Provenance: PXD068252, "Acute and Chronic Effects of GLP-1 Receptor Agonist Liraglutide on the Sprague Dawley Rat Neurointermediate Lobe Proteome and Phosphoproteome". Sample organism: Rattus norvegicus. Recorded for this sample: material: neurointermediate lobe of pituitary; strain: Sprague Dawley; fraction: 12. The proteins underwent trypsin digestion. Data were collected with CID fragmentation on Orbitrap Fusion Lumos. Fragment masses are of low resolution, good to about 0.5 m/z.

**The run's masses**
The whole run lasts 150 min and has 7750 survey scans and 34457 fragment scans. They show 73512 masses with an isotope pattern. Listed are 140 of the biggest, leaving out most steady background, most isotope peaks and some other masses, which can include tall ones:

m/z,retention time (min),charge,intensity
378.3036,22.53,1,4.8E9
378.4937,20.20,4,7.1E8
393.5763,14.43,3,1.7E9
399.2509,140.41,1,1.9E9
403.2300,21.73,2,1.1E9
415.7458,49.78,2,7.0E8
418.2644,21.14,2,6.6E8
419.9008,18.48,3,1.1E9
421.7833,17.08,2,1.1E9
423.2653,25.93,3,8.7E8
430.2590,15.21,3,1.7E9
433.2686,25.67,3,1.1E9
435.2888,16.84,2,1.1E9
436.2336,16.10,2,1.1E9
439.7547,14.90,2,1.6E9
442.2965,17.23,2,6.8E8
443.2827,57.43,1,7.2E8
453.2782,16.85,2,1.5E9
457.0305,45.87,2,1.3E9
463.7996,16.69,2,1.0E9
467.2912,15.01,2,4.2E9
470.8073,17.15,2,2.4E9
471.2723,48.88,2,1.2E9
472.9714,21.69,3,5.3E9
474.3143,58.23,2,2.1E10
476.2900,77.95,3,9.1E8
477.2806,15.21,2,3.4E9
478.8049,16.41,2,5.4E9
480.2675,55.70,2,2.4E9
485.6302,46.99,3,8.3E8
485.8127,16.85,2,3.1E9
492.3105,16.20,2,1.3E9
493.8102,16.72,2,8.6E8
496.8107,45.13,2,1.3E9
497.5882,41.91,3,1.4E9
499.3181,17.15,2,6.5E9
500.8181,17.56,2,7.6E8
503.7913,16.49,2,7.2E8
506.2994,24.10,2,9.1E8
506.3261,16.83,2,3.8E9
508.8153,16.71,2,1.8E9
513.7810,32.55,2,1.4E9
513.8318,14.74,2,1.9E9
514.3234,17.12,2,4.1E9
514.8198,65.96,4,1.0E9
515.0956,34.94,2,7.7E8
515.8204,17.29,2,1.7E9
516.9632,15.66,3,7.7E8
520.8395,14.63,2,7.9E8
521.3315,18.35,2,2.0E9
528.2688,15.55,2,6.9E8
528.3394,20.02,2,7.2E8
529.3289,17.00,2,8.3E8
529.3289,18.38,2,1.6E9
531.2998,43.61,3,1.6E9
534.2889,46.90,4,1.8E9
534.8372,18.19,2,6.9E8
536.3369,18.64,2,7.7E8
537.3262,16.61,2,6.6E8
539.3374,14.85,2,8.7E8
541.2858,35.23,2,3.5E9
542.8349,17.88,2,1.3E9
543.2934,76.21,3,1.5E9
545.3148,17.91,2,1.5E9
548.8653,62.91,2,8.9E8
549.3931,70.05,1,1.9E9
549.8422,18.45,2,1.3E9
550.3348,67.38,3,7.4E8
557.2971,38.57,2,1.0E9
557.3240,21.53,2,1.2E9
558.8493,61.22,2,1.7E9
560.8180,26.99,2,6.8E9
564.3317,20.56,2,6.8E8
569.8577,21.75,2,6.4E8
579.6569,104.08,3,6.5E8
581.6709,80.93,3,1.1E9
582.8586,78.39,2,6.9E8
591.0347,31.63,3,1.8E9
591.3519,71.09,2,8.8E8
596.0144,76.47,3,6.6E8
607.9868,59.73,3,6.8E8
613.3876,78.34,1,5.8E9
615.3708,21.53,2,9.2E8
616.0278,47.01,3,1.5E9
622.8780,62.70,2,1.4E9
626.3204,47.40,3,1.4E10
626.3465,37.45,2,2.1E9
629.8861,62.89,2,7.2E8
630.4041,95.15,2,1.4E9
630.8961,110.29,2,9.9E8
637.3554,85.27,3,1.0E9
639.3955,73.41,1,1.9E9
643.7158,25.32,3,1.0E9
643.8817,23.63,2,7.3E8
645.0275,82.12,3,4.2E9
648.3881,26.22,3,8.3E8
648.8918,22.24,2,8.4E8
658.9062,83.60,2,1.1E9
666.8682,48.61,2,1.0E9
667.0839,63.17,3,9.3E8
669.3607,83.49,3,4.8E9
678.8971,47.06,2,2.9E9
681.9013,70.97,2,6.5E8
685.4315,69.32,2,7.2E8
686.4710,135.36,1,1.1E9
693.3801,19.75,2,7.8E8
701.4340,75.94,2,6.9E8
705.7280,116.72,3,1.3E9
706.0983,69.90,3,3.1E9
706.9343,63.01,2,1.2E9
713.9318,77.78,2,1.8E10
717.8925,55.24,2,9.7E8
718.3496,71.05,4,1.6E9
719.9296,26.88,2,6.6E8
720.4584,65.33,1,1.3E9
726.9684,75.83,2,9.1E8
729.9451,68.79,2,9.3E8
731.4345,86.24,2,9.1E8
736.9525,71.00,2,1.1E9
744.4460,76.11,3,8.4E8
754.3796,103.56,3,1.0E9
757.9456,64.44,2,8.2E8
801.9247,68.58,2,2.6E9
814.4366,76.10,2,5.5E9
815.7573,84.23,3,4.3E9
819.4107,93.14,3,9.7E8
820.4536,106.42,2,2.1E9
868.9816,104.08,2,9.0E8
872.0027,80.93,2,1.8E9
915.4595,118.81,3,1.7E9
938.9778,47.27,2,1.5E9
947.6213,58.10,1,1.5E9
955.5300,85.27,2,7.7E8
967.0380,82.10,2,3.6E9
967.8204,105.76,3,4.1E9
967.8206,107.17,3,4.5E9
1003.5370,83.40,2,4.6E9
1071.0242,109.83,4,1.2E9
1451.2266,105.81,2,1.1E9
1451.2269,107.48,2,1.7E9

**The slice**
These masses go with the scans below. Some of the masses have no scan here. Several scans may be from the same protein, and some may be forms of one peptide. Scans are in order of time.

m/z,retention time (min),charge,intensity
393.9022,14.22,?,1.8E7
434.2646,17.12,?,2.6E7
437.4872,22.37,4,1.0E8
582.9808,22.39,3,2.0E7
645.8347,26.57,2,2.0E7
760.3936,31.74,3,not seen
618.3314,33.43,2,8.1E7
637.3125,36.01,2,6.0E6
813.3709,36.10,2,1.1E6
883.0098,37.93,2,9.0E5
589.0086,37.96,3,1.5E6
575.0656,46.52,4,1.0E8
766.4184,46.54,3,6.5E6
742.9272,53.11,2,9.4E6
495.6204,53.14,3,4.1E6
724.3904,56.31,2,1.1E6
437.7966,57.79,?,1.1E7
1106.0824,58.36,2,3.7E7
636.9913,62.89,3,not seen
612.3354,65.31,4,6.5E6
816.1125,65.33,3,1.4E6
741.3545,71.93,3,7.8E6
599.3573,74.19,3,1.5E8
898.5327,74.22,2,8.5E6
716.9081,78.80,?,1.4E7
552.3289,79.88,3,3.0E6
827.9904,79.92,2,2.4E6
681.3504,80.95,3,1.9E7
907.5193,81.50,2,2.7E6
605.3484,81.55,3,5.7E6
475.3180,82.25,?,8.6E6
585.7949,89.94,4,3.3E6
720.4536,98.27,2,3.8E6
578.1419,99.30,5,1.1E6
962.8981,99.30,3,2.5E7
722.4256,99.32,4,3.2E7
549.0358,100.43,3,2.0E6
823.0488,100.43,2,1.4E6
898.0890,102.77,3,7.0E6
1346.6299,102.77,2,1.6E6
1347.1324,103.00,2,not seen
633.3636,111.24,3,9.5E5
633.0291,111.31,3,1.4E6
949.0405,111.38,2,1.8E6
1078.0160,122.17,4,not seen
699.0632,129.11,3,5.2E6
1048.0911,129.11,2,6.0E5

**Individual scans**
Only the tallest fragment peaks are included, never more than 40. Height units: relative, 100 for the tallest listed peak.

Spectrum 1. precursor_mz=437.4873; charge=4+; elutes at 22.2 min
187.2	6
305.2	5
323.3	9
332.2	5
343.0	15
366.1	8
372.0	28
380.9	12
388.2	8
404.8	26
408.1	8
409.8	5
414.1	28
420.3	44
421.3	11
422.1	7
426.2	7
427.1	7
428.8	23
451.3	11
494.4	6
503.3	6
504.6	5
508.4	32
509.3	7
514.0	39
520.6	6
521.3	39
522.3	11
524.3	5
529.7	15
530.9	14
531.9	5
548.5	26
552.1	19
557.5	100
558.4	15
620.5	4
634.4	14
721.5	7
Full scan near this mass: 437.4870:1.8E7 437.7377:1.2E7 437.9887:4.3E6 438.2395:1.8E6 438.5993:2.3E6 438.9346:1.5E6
Best candidate: [TMTpro]-DTLSHEDHGK[TMTpro] (0.99)
Annotation: y3++ (323.3), y6+++ (343.0), y4++ (380.9), b8+++ (414.1), b1 (420.3), b1 13C (421.3), y1 (451.3), b6++ (494.4), b2-H2O (503.3), y2 (508.4), y2 13C (509.3), y6++ (514.0), b2 (521.3), b2 13C (522.3), y7-H2O++ (548.5), b7++ (552.1), y7++ (557.5), b8++ (620.5), b3 (634.4), b4 (721.5)

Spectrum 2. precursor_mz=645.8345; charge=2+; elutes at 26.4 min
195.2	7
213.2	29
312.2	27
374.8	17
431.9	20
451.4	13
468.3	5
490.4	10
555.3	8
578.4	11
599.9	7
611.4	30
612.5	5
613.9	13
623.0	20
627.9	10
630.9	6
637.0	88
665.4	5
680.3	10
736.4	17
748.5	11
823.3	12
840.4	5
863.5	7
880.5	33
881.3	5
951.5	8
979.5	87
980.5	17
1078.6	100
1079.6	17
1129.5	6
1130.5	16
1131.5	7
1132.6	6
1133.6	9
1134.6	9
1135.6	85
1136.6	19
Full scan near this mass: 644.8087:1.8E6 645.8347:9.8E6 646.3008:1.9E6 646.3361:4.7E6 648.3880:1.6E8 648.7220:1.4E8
Best candidate: [TMTpro]-GSESASGVVGH (0.99)
Annotation: y2-H2O (195.2), y2 (213.2), y3 (312.2), y5 (468.3), y6 (555.3), b3 (578.4), p-H2O++ (637.0), b4 (665.4), b5 (736.4), b6 (823.3), b7-NH3 (863.5), b7 (880.5), b7 13C (881.3), a8 (951.5), b8 (979.5), b8 13C (980.5), b9 (1078.6), b9 13C (1079.6), b10 (1135.6), b10 13C (1136.6)

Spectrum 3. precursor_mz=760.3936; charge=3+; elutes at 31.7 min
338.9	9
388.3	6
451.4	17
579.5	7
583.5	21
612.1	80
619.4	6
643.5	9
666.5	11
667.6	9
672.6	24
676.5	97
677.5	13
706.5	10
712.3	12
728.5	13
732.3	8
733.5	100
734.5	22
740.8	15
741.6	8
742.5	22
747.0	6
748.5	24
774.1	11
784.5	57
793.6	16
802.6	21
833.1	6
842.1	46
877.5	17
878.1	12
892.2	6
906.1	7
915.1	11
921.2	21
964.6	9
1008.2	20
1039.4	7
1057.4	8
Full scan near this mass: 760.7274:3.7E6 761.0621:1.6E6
Best candidate: YTSSSADSEEGK[TMTpro]GPQK[TMTpro] (0.99)
Annotation: y3++ (338.9), y1 (451.4), y2 (579.5), y5++ (583.5), y6++ (612.1), y13+++ (643.5), y14+++ (672.6), y3 (676.5), y3 13C (677.5), b7 (712.3), y4 (733.5), y4 13C (734.5), y8++ (740.8), b12++ (774.1), y9++ (784.5), b13-H2O++ (793.6), b13++ (802.6), y10-H2O++ (833.1), y10++ (842.1), y11++ (877.5), b15-H2O++ (906.1), b15++ (915.1), y12++ (921.2), y13++ (964.6), y14++ (1008.2), b10-H2O (1039.4), b10 (1057.4)

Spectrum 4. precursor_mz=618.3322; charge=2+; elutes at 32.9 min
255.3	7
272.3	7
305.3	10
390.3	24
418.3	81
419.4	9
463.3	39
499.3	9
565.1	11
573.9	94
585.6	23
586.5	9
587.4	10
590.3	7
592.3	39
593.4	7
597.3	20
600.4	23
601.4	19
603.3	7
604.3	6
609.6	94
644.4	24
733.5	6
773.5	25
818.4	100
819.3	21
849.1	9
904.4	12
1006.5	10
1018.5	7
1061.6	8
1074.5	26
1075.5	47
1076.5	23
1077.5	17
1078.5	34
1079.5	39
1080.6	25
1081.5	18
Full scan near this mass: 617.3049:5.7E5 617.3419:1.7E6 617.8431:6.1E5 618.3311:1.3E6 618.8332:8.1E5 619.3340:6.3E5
Best candidate: [TMTpro]-LPEEGGSSR (0.95)
Annotation: a1 (390.3), b1 (418.3), b1 13C (419.4), y5 (463.3), y6 (592.3), y6 13C (593.4), p-H2O++ (609.6), b3 (644.4), b4 (773.5), y8 (818.4), y8 13C (819.3), b8 (1061.6)

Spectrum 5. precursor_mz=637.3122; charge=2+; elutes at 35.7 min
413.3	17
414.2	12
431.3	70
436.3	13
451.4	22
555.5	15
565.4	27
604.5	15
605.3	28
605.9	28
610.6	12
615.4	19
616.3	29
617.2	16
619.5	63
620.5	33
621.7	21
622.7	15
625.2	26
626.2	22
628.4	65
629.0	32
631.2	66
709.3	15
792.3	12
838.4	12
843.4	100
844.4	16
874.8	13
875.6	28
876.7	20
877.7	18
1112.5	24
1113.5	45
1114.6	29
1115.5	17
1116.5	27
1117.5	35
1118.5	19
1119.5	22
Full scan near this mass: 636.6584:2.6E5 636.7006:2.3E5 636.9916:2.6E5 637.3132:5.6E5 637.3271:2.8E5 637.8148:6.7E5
Best candidate: [TMTpro]-MEYDQAGR (0.90)
Annotation: y4 (431.3), b1 (436.3), b2 (565.4), p-H2O++ (628.4), y6 (709.3), y7 (838.4), b4 (843.4), b4 13C (844.4)

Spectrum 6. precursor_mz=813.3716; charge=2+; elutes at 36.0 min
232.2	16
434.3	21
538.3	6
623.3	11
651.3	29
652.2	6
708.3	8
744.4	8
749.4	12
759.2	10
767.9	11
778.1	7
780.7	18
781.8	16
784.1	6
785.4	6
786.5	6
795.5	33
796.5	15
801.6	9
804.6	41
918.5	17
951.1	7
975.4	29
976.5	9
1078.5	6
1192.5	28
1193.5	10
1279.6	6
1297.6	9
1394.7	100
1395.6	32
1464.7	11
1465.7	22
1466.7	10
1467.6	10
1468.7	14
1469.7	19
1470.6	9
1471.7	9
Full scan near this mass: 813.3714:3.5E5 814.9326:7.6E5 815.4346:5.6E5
Best candidate: [TMTpro]-EGC[Carbamidomethyl]PGLC[Carbamidomethyl]NSN[Deamidated]GR (0.95)
Annotation: y2 (232.2), b1 or y4 (434.3), a3 (623.3), b3 (651.3), b3 13C (652.2), y6 (708.3), p-H2O++ (804.6), b6 (918.5), y9 (975.4), y9 13C (976.5), b7 (1078.5), y11 or b8 (1192.5), b9 (1279.6), b10 (1394.7), b10 13C (1395.6)

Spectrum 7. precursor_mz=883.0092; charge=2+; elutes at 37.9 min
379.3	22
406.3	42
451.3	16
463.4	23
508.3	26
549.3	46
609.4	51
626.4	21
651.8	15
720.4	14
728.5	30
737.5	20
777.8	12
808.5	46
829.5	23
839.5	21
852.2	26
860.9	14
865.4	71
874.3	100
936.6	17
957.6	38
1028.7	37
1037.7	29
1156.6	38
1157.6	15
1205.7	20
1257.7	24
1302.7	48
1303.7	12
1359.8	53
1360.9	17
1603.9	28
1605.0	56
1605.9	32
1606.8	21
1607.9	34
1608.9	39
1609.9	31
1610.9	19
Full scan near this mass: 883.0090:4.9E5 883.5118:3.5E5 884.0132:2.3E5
Best candidate: [TMTpro]-TGPPATQAQTGK[TMTpro] (0.99)
Annotation: b1 (406.3), y1 (451.3), b2 (463.4), y2 (508.3), y3 (609.4), y10++ (651.8), y4-NH3 (720.4), b5 (728.5), y4 (737.5), y5 (808.5), b6 (829.5), p-H2O++ (874.3), y6 (936.6), b7 (957.6), b8 (1028.7), y7 (1037.7), b9 (1156.6), b9 13C (1157.6), y9 (1205.7), b10 (1257.7), y10 (1302.7), y10 13C (1303.7), y11 (1359.8), y11 13C (1360.9)

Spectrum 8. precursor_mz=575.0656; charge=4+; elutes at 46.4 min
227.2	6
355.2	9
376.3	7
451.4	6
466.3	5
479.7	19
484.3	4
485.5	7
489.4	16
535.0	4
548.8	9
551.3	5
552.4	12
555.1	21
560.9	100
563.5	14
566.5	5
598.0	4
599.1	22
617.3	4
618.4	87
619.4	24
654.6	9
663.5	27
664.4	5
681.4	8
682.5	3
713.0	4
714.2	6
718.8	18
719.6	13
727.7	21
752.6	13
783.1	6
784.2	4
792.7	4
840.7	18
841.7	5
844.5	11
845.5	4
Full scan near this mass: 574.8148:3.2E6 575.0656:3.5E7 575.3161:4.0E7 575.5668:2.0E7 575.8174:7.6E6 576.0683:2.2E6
Best candidate: [TMTpro]-ALEPEQEAGHHIETK[TMTpro] (0.99)
Annotation: b1 (376.3), y1 (451.4), y5++ (466.3), b2 (489.4), y6++ (535.0), b7++ (551.3), y2 (552.4), y12+++ (560.9), y7++ (563.5), y8++ (599.1), b3 (618.4), b3 13C (619.4), y9-H2O++ (654.6), y9++ (663.5), y3 (681.4), y3 13C (682.5), y10++ (727.7), b11++ (752.6), y12++ (840.7), b5 (844.5), b5 13C (845.5)

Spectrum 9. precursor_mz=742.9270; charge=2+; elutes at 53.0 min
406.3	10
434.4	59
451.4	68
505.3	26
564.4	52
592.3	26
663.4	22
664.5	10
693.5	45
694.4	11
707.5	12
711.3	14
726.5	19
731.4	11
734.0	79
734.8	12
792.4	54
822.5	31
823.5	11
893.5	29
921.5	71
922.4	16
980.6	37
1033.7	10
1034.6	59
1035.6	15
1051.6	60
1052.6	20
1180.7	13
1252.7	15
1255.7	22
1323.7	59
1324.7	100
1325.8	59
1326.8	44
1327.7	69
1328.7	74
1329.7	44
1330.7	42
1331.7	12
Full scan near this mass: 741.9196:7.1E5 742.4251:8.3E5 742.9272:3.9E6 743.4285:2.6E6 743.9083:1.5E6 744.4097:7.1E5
Best candidate: [TMTpro]-EASAEELK[TMTpro] (0.99)
Annotation: a1 (406.3), b1 (434.4), y1 (451.4), b2 (505.3), y2 (564.4), b3 (592.3), b4 (663.4), b4 13C (664.5), y3 (693.5), y3 13C (694.4), p-H2O++ (734.0), b5 (792.4), y4 (822.5), y4 13C (823.5), y5 (893.5), b6 (921.5), b6 13C (922.4), y6 (980.6), b7 (1034.6), b7 13C (1035.6), y7 (1051.6), y7 13C (1052.6)

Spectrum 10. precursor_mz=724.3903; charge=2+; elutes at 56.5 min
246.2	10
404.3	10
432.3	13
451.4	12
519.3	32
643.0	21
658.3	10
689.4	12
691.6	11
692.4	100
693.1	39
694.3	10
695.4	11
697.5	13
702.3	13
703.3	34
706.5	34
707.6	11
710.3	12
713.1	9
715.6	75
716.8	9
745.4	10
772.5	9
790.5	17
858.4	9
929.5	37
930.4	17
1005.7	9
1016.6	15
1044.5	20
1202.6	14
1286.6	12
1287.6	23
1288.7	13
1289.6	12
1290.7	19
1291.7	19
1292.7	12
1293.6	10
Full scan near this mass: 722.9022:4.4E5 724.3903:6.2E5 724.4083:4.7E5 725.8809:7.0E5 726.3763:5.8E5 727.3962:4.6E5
Best candidate: [TMTpro]-VDALSPEGEAR (0.99)
Annotation: y2 (246.2), b1 (404.3), y4 (432.3), b2 (519.3), y6 (658.3), b4 (703.3), p-H2O++ (715.6), y7 (745.4), b5-H2O (772.5), b5 (790.5), y8 (858.4), y9 (929.5), y9 13C (930.4), b7 (1016.6), y10 (1044.5), b9 (1202.6)

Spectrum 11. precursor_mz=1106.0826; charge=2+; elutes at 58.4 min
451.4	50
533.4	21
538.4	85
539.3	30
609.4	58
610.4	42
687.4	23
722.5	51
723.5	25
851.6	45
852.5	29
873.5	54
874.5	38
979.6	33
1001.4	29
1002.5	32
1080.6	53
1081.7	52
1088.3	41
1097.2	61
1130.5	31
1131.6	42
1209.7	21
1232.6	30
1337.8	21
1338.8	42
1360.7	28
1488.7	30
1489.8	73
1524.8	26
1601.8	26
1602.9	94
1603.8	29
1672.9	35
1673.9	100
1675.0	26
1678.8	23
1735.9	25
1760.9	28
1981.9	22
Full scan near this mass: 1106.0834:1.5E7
Best candidate: no confident match

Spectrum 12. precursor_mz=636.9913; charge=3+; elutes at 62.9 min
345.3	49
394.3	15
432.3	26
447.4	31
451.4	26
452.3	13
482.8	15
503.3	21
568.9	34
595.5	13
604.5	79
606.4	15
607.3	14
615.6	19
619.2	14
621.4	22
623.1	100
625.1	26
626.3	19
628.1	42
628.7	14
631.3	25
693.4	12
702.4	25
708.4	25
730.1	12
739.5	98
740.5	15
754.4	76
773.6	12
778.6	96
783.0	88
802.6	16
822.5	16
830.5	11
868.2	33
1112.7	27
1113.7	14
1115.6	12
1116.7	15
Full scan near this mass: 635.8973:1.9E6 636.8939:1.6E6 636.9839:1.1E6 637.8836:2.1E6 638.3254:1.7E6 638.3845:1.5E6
Best candidate: [TMTpro]-ETASEAADGAAQASGLR (0.90)
Annotation: y3 (345.3), y4 (432.3), b6++ (447.4), y5 (503.3), b9++ (568.9), b10-H2O++ (595.5), b10++ (604.5), b3 (606.4), b4 (693.4), y7 (702.4), b13++ (739.5), b14++ (783.0), b15-H2O++ (802.6), b5 (822.5), y9 (830.5), b16++ (868.2)

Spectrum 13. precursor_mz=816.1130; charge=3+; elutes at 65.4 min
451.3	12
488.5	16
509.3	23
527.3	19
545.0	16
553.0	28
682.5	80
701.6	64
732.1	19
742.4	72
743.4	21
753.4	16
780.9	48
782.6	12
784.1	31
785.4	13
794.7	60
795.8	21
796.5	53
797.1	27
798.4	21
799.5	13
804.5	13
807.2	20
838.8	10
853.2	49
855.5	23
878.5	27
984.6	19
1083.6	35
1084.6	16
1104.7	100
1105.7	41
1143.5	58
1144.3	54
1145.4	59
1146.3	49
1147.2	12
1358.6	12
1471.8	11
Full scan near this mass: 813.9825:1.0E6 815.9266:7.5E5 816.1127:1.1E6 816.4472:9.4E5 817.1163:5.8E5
Best candidate: [TMTpro]-K[TMTpro]THLC[Carbamidomethyl]DVEIPGQGPMR (0.90)
Annotation: b3++ (488.5), b4++ (545.0), b6++ (682.5), b7++ (732.1), y7 (742.4), y7 13C (743.4), b8++ (796.5), b2 (838.8), b9++ (853.2), y8 or y15++ (855.5), y9 (984.6), y10 (1083.6), y10 13C (1084.6), y12 (1358.6), y13 (1471.8)

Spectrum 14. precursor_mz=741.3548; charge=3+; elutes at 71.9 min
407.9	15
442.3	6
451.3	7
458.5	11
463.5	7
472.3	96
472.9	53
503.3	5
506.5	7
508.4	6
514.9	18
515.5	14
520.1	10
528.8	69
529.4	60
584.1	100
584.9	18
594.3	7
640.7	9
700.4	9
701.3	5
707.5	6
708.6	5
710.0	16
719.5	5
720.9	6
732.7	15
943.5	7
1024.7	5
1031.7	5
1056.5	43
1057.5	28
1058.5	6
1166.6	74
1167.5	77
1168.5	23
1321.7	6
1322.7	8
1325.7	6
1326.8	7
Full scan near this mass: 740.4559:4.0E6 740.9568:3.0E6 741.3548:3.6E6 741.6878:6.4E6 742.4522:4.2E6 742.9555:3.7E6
Best candidate: [TMTpro]-HEENEIPSC[Carbamidomethyl]DLSNFAR (0.99)
Annotation: b4++ (407.9), b1 (442.3), b5++ (472.3), b6++ (528.8), y10++ (584.1), y5 (594.3), y11++ (640.7), b3 (700.4), y6 (707.5), b5 (943.5), b15++ (1024.7), b6 (1056.5), b6 13C (1057.5), y10 (1166.6)

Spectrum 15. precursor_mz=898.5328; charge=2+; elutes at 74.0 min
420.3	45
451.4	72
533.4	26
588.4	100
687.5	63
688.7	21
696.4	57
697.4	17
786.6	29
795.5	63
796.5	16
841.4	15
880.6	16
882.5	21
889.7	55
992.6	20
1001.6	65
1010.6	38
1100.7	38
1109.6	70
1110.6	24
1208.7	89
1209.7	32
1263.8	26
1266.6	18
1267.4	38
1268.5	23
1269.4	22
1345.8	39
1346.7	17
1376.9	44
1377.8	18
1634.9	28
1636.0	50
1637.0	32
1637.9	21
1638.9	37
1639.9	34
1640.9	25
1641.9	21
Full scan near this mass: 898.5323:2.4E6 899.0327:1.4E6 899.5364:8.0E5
Best candidate: [TMTpro]-DLYVSQVVHK[TMTpro] (0.99)
Annotation: b1 (420.3), y1 (451.4), b2 (533.4), y2 (588.4), y3 (687.5), b3 (696.4), b3 13C (697.4), y4 (786.6), b4 (795.5), b4 13C (796.5), b5 (882.5), p-H2O++ (889.7), b6-H2O (992.6), y6 (1001.6), b6 (1010.6), y7 (1100.7), b7 (1109.6), b7 13C (1110.6), b8 (1208.7), b8 13C (1209.7), y8 (1263.8), b9 (1345.8), b9 13C (1346.7), y9 (1376.9), y9 13C (1377.8)

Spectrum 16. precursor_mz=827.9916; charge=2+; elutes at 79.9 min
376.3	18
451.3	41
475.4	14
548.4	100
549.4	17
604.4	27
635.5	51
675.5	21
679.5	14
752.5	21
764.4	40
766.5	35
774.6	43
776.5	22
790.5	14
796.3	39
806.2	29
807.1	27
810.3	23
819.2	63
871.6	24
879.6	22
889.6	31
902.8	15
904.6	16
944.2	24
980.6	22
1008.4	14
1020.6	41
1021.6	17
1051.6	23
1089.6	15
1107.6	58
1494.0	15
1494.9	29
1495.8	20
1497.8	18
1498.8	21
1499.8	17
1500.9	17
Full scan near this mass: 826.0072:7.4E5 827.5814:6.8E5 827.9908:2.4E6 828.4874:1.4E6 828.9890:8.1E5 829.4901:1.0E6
Best candidate: [TMTpro]-AVEATLMSPK[TMTpro] (0.99)
Annotation: b1 (376.3), y1 (451.3), b2 (475.4), y2 (548.4), y2 13C (549.4), b3 (604.4), y3 (635.5), b4 (675.5), y4 (766.5), b5 (776.5), p-H2O++ (819.2), b6-H2O (871.6), y5 (879.6), b6 (889.6), y6 (980.6), b7 (1020.6), b7 13C (1021.6), y7 (1051.6), b8-H2O (1089.6), b8 (1107.6)

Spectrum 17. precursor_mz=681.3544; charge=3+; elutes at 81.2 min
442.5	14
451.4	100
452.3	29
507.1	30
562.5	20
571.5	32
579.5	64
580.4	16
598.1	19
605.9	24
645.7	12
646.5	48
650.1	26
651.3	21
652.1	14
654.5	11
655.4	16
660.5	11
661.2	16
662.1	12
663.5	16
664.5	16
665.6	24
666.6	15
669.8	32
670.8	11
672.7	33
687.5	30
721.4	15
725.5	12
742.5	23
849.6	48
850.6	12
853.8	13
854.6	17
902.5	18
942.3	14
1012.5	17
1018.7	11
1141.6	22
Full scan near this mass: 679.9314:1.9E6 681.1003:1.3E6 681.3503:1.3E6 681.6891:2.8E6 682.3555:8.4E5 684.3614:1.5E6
Best candidate: unknown

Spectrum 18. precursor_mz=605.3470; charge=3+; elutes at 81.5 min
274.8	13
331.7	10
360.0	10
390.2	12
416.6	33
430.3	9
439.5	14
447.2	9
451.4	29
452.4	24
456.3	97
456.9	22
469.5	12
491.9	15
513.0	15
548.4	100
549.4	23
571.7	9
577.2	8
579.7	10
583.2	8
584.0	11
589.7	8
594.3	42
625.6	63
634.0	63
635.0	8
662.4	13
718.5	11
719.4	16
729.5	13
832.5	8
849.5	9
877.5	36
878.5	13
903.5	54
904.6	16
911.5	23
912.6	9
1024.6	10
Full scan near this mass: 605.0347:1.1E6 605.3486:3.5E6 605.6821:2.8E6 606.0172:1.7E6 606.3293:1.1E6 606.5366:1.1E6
Best candidate: [TMTpro]-GVDSTIFQNPK[TMTpro] (0.99)
Annotation: y2++ (274.8), y3++ (331.7), b6-H2O++ (430.3), b6++ (439.5), y1 (451.4), y5++ (469.5), b7++ (513.0), y2 (548.4), y2 13C (549.4), b9++ (634.0), y3 (662.4), b6 (877.5), b6 13C (878.5), b7 (1024.6)

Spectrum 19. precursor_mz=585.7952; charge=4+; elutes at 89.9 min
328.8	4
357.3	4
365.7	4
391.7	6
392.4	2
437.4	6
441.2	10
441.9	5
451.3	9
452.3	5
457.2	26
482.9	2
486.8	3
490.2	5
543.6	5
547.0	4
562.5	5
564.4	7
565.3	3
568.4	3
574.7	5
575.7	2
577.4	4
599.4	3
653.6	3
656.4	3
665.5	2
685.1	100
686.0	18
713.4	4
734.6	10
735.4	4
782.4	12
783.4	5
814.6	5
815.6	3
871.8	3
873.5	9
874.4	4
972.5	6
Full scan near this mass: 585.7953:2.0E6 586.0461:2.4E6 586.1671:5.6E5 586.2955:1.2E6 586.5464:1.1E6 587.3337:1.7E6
Best candidate: [TMTpro]-FFGGC[Carbamidomethyl]VPEMVLTHDDRR (0.90)
Annotation: y11-H2O+++ or y11-NH3+++ (451.3), y11+++ or y7++ (457.2), b2 (599.4), b9++ (665.5), y11++ (685.1), b4 (713.4), y12++ (734.6), y6-NH3 (782.4), y6-NH3 13C (783.4), y13++ (814.6), b5 (873.5), b5 13C (874.4), b6 (972.5)

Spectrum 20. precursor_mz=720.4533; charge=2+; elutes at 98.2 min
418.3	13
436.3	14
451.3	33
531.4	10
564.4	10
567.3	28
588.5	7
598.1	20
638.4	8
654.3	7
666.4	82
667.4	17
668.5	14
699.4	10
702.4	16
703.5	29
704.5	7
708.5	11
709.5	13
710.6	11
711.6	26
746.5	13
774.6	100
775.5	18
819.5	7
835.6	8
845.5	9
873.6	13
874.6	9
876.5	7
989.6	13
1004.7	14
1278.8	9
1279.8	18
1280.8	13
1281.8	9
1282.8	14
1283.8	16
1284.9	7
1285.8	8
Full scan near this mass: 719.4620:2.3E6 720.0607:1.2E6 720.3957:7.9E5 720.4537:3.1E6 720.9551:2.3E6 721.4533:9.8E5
Best candidate: [TMTpro]-MMVPLLK[TMTpro] (0.98)
Annotation: b1 (436.3), y1 (451.3), y2 (564.4), b2 (567.3), a3 (638.4), b3 (666.4), b3 13C (667.4), p-H2O++ (711.6), y4 (774.6), y4 13C (775.5), y5 (873.6), y5 13C (874.6), b5 (876.5), b6 (989.6), y6 (1004.7)

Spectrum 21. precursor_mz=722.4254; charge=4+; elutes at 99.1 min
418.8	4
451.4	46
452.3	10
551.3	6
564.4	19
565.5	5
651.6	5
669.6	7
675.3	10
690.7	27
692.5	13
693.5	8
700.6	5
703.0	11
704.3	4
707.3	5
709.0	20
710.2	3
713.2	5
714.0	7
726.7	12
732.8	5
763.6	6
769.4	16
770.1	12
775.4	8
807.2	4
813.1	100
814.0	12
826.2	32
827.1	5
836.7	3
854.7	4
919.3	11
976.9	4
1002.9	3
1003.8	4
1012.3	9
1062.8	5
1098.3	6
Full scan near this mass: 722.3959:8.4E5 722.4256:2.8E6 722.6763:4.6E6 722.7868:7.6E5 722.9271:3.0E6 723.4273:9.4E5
Best candidate: [TMTpro]-K[TMTpro]VPEFQSLIGEDATAQLK[TMTpro] (0.99)
Annotation: b2++ (418.8), y1 (451.4), y1 13C (452.3), y2 (564.4), y2 13C (565.5), b6++ (669.6), y3 (692.5), y3 13C (693.5), b7++ (713.2), y4 (763.6), b8++ (769.4), y12++ (775.4), b9++ (826.2), b2 (836.7), b10++ (854.7), b11++ (919.3), b12++ (976.9), b13++ (1012.3), b15++ (1098.3)

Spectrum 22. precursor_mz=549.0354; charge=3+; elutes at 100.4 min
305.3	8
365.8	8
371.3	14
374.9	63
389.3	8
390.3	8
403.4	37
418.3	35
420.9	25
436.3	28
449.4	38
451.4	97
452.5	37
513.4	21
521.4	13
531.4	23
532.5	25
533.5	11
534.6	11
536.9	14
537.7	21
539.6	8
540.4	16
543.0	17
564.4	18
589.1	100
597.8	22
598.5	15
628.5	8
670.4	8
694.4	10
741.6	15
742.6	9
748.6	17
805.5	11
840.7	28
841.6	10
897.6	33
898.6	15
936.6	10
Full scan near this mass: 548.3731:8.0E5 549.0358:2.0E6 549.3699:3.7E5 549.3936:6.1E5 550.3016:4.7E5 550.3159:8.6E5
Best candidate: [TMTpro]-PIILVGPSLK[TMTpro] (0.99)
Annotation: y4++ (374.9), y5++ (403.4), b5++ (420.9), b6++ (449.4), y1 (451.4), y1 13C (452.5), b8-H2O++ (532.5), p-H2O+++ (543.0), y2 (564.4), b9-H2O++ (589.1), b9++ (597.8), b3 (628.5), b4 (741.6), b4 13C (742.6), y4 (748.6), y5 (805.5), b5 (840.7), b5 13C (841.6), b6 (897.6), b6 13C (898.6)

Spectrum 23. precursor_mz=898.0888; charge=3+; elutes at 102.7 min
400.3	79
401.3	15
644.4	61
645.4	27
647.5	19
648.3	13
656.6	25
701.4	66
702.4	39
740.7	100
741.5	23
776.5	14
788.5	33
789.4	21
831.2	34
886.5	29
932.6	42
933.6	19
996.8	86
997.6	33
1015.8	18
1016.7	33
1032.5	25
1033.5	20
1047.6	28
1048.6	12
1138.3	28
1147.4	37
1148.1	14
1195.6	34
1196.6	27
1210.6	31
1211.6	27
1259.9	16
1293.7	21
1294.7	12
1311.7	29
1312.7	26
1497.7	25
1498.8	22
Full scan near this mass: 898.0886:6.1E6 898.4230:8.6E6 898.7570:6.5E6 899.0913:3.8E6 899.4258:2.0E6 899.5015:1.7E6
Best candidate: [TMTpro]-VEDQGVDYTWYEDSGPFPQR (0.99)
Annotation: y3 (400.3), y3 13C (401.3), y5 (644.4), y5 13C (645.4), b9++ (656.6), y6 (701.4), y6 13C (702.4), b10-H2O++ (740.7), b4 (776.5), y7 (788.5), y7 13C (789.4), b11++ (831.2), y8-NH3 or b12-H2O++ (886.5), b6 (932.6), b6 13C (933.6), b14++ (996.8), y9 (1032.5), y9 13C (1033.5), b7 (1047.6), b7 13C (1048.6), b17-H2O++ (1138.3), b17++ (1147.4), y10 or b18++ (1195.6), b8 (1210.6), b8 13C (1211.6), b19++ (1259.9), b9-H2O (1293.7), b9 (1311.7), b9 13C (1312.7), b10 (1497.7), b10 13C (1498.8)

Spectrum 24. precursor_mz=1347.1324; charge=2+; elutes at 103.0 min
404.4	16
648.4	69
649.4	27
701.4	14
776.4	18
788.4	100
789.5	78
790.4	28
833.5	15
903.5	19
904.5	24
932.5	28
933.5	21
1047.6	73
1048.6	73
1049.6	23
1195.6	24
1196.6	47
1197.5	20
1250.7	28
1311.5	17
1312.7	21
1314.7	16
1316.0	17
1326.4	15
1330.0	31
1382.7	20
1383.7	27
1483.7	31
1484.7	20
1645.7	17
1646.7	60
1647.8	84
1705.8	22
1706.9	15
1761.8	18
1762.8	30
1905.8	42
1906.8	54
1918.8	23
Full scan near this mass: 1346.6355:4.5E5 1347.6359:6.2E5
Best candidate: [TMTpro]-VEDQGVDYTWYEDSGPFPQR via the M+1 peak (0.90) or [TMTpro]-VEDQGVDYTWYEDSGPFPQ[Deamidated]R (0.10)
The 1 Da shift has two readings: isotope or deamidation.
Annotation (first sequence): b1 (404.4), b3 (648.4), b3 13C (649.4), y6 (701.4), b4 (776.4), y7 (788.4), b5 (833.5), y8 (903.5), a6 (904.5), b6 (932.5), b6 13C (933.5), b7 (1047.6), y10 (1195.6), y13 (1645.7)

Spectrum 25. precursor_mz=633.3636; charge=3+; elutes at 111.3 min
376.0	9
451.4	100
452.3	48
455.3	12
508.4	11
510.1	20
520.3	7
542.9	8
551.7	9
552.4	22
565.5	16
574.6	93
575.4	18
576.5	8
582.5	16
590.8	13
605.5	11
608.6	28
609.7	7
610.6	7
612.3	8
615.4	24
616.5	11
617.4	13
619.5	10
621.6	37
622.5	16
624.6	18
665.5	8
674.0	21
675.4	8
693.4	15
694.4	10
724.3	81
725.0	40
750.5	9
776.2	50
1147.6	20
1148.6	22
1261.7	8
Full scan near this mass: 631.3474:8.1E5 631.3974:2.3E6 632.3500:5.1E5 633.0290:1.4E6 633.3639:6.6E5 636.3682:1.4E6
Best candidate: [TMTpro]-WTTPDIEIWK[TMTpro] via the M+1 peak (0.50)
Annotation: y3++ (376.0), y1 (451.4), b6++ (510.1), b7-H2O++ (565.5), b7++ (574.6), y2-H2O (619.5), a3 (665.5), b3-H2O (675.4), b3 (693.4), b9++ (724.3), y3 (750.5), b7 (1147.6)

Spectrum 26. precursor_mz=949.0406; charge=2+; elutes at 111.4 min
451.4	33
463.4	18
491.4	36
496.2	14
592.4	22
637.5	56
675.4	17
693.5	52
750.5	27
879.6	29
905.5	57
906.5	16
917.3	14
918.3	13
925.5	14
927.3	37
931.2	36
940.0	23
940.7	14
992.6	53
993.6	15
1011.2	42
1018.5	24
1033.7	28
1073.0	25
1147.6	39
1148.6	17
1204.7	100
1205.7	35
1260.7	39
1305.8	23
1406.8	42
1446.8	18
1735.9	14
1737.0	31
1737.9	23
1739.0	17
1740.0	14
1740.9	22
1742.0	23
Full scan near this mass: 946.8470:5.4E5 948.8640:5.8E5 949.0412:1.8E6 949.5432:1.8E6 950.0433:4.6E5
Best candidate: [TMTpro]-WTTPDIEIWK[TMTpro] (0.99)
Annotation: y1 (451.4), a1 (463.4), b1 (491.4), b2 (592.4), y2 (637.5), b3-H2O (675.4), b3 (693.5), y3 (750.5), y4 (879.6), b5 (905.5), b5 13C (906.5), p-H2O++ (940.0), y5 (992.6), y5 13C (993.6), b6 (1018.5), b7 (1147.6), b7 13C (1148.6), y7 (1204.7), y7 13C (1205.7), b8 (1260.7), y8 (1305.8), y9 (1406.8), b9 (1446.8)

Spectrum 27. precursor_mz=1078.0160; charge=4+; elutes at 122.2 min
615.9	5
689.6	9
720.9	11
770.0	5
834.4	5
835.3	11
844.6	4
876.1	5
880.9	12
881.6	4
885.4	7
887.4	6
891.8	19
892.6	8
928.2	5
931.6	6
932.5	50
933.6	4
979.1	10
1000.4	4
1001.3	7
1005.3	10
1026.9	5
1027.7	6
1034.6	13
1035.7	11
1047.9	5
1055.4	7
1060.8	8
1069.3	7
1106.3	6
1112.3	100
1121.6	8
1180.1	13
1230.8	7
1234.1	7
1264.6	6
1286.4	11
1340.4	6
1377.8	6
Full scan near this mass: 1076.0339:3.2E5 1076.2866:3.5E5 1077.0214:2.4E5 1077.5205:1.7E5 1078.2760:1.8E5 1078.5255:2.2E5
Best candidate: unidentified

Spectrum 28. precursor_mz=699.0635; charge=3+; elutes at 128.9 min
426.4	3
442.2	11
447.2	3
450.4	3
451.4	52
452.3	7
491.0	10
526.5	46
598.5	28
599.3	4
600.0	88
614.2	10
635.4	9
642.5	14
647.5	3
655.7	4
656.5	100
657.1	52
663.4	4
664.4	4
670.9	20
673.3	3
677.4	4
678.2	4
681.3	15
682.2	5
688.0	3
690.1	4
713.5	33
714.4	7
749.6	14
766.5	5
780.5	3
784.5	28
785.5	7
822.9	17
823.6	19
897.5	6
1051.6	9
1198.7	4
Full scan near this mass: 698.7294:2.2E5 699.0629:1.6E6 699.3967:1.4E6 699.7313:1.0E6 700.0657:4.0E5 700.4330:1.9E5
Best candidate: [TMTpro]-ALYQAEAFIADFK[TMTpro] (0.99)
Annotation: y1 (451.4), y1 13C (452.3), b6++ (491.0), b7++ (526.5), y2 (598.5), y2 13C (599.3), b8++ (600.0), b3-NH3 (635.4), b9-H2O++ (647.5), b9++ (656.5), y3 (713.5), y3 13C (714.4), b11++ (749.6), y4-H2O (766.5), b4 (780.5), y4 (784.5), y4 13C (785.5), b12++ (822.9), y5 (897.5), b7 (1051.6), b8 (1198.7)

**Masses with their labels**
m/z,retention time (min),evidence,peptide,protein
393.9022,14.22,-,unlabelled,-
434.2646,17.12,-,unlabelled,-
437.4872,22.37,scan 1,[TMTpro]-DTLSHEDHGK[TMTpro],Serpina3l
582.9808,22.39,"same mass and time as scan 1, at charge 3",[TMTpro]-DTLSHEDHGK[TMTpro],Serpina3l
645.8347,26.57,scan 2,[TMTpro]-GSESASGVVGH,Ptprn
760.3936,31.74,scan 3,YTSSSADSEEGK[TMTpro]GPQK[TMTpro],Tenm4
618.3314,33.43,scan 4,[TMTpro]-LPEEGGSSR,Ptprn
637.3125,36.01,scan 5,[TMTpro]-MEYDQAGR,Tenm4
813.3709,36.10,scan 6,[TMTpro]-EGC[Carbamidomethyl]PGLC[Carbamidomethyl]NSN[Deamidated]GR,Tenm3
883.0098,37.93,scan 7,[TMTpro]-TGPPATQAQTGK[TMTpro],"Treacher Collins Franceschetti syndrome 1, homolog (Predicted), isoform CRA_a (A6IXE0)"
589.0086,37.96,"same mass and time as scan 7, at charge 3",[TMTpro]-TGPPATQAQTGK[TMTpro],"Treacher Collins Franceschetti syndrome 1, homolog (Predicted), isoform CRA_a (A6IXE0)"
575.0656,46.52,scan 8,[TMTpro]-ALEPEQEAGHHIETK[TMTpro],Cgref1
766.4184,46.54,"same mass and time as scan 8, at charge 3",[TMTpro]-ALEPEQEAGHHIETK[TMTpro],Cgref1
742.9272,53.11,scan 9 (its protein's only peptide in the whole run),[TMTpro]-EASAEELK[TMTpro],Dnajc11 (rests on one peptide)
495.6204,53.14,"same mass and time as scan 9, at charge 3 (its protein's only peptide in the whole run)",[TMTpro]-EASAEELK[TMTpro],Dnajc11 (rests on one peptide)
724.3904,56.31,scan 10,[TMTpro]-VDALSPEGEAR,Cgref1
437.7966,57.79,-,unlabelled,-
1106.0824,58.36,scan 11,unlabelled,-
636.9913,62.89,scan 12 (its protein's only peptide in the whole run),[TMTpro]-ETASEAADGAAQASGLR,Tpr (rests on one peptide)
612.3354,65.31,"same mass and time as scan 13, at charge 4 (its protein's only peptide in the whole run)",[TMTpro]-K[TMTpro]THLC[Carbamidomethyl]DVEIPGQGPMR,Nit1 (rests on one peptide)
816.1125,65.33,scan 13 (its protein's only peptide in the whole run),[TMTpro]-K[TMTpro]THLC[Carbamidomethyl]DVEIPGQGPMR,Nit1 (rests on one peptide)
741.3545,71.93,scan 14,[TMTpro]-HEENEIPSC[Carbamidomethyl]DLSNFAR,Tenm4
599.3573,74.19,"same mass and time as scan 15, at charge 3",[TMTpro]-DLYVSQVVHK[TMTpro],Serpina3l (or a close relative)
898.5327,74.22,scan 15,[TMTpro]-DLYVSQVVHK[TMTpro],Serpina3l (or a close relative)
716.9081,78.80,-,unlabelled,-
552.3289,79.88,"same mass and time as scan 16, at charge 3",[TMTpro]-AVEATLMSPK[TMTpro],Tenm3
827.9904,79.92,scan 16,[TMTpro]-AVEATLMSPK[TMTpro],Tenm3
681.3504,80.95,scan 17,unlabelled,-
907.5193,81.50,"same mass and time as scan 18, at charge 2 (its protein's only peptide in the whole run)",[TMTpro]-GVDSTIFQNPK[TMTpro],Ascc1 (rests on one peptide)
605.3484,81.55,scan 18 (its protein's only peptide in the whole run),[TMTpro]-GVDSTIFQNPK[TMTpro],Ascc1 (rests on one peptide)
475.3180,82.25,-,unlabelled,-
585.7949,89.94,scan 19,[TMTpro]-FFGGC[Carbamidomethyl]VPEMVLTHDDRR,Mars1
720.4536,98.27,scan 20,[TMTpro]-MMVPLLK[TMTpro],Ranbp6
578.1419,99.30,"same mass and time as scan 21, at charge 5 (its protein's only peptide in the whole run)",[TMTpro]-K[TMTpro]VPEFQSLIGEDATAQLK[TMTpro],Mpi (rests on one peptide)
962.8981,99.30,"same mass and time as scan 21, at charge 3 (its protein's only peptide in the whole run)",[TMTpro]-K[TMTpro]VPEFQSLIGEDATAQLK[TMTpro],Mpi (rests on one peptide)
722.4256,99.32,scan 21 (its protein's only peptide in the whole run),[TMTpro]-K[TMTpro]VPEFQSLIGEDATAQLK[TMTpro],Mpi (rests on one peptide)
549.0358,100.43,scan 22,[TMTpro]-PIILVGPSLK[TMTpro],Cacnb1
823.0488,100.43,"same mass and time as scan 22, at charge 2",[TMTpro]-PIILVGPSLK[TMTpro],Cacnb1
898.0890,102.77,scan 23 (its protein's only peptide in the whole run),[TMTpro]-VEDQGVDYTWYEDSGPFPQR,Cd48 (rests on one peptide)
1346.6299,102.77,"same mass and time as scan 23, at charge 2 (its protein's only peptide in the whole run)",[TMTpro]-VEDQGVDYTWYEDSGPFPQR,Cd48 (rests on one peptide)
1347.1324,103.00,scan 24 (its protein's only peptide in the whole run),[TMTpro]-VEDQGVDYTWYEDSGPFPQR via the M+1 peak,Cd48 (rests on one peptide)
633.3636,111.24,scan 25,[TMTpro]-WTTPDIEIWK[TMTpro] via the M+1 peak (only a guess),"Tenm3, if the peptide is right"
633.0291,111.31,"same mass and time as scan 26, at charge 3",[TMTpro]-WTTPDIEIWK[TMTpro],Tenm3
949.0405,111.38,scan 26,[TMTpro]-WTTPDIEIWK[TMTpro],Tenm3
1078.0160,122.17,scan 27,unlabelled,-
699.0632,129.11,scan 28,[TMTpro]-ALYQAEAFIADFK[TMTpro],Serpina3l
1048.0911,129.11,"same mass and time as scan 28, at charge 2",[TMTpro]-ALYQAEAFIADFK[TMTpro],Serpina3l

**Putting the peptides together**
- Scans 1, 15 and 28: 3 peptides of Serine protease inhibitor A3L (Serpina3l, P05544). These scans cover residues 27-36, 155-167 and 347-356 of its 413 residues. 1 of the peptides could also come from a close relative.
- Scans 2 and 4: 2 peptides of Receptor-type tyrosine-protein phosphatase-like N (Ptprn, Q63259). These scans cover residues 227-237 and 299-307 of its 983 residues.
- Scans 3, 5 and 14: 3 peptides of Teneurin transmembrane protein 4 (Tenm4, A0ABK0LJN5). These scans cover residues 47-62, 1098-1113 and 2000-2007 of its 2864 residues.
- Scans 6, 16 and 26: 3 peptides of Teneurin transmembrane protein 3 (Tenm3, A0ABK0M886). These scans cover residues 755-766, 1299-1308 and 2385-2394 of its 2720 residues. Scan 25 may belong here too.
- Scans 8 and 10: 2 peptides of Cell growth regulator with EF hand domain protein 1 (Cgref1, P97586). These scans cover residues 198-223 of its 281 residues.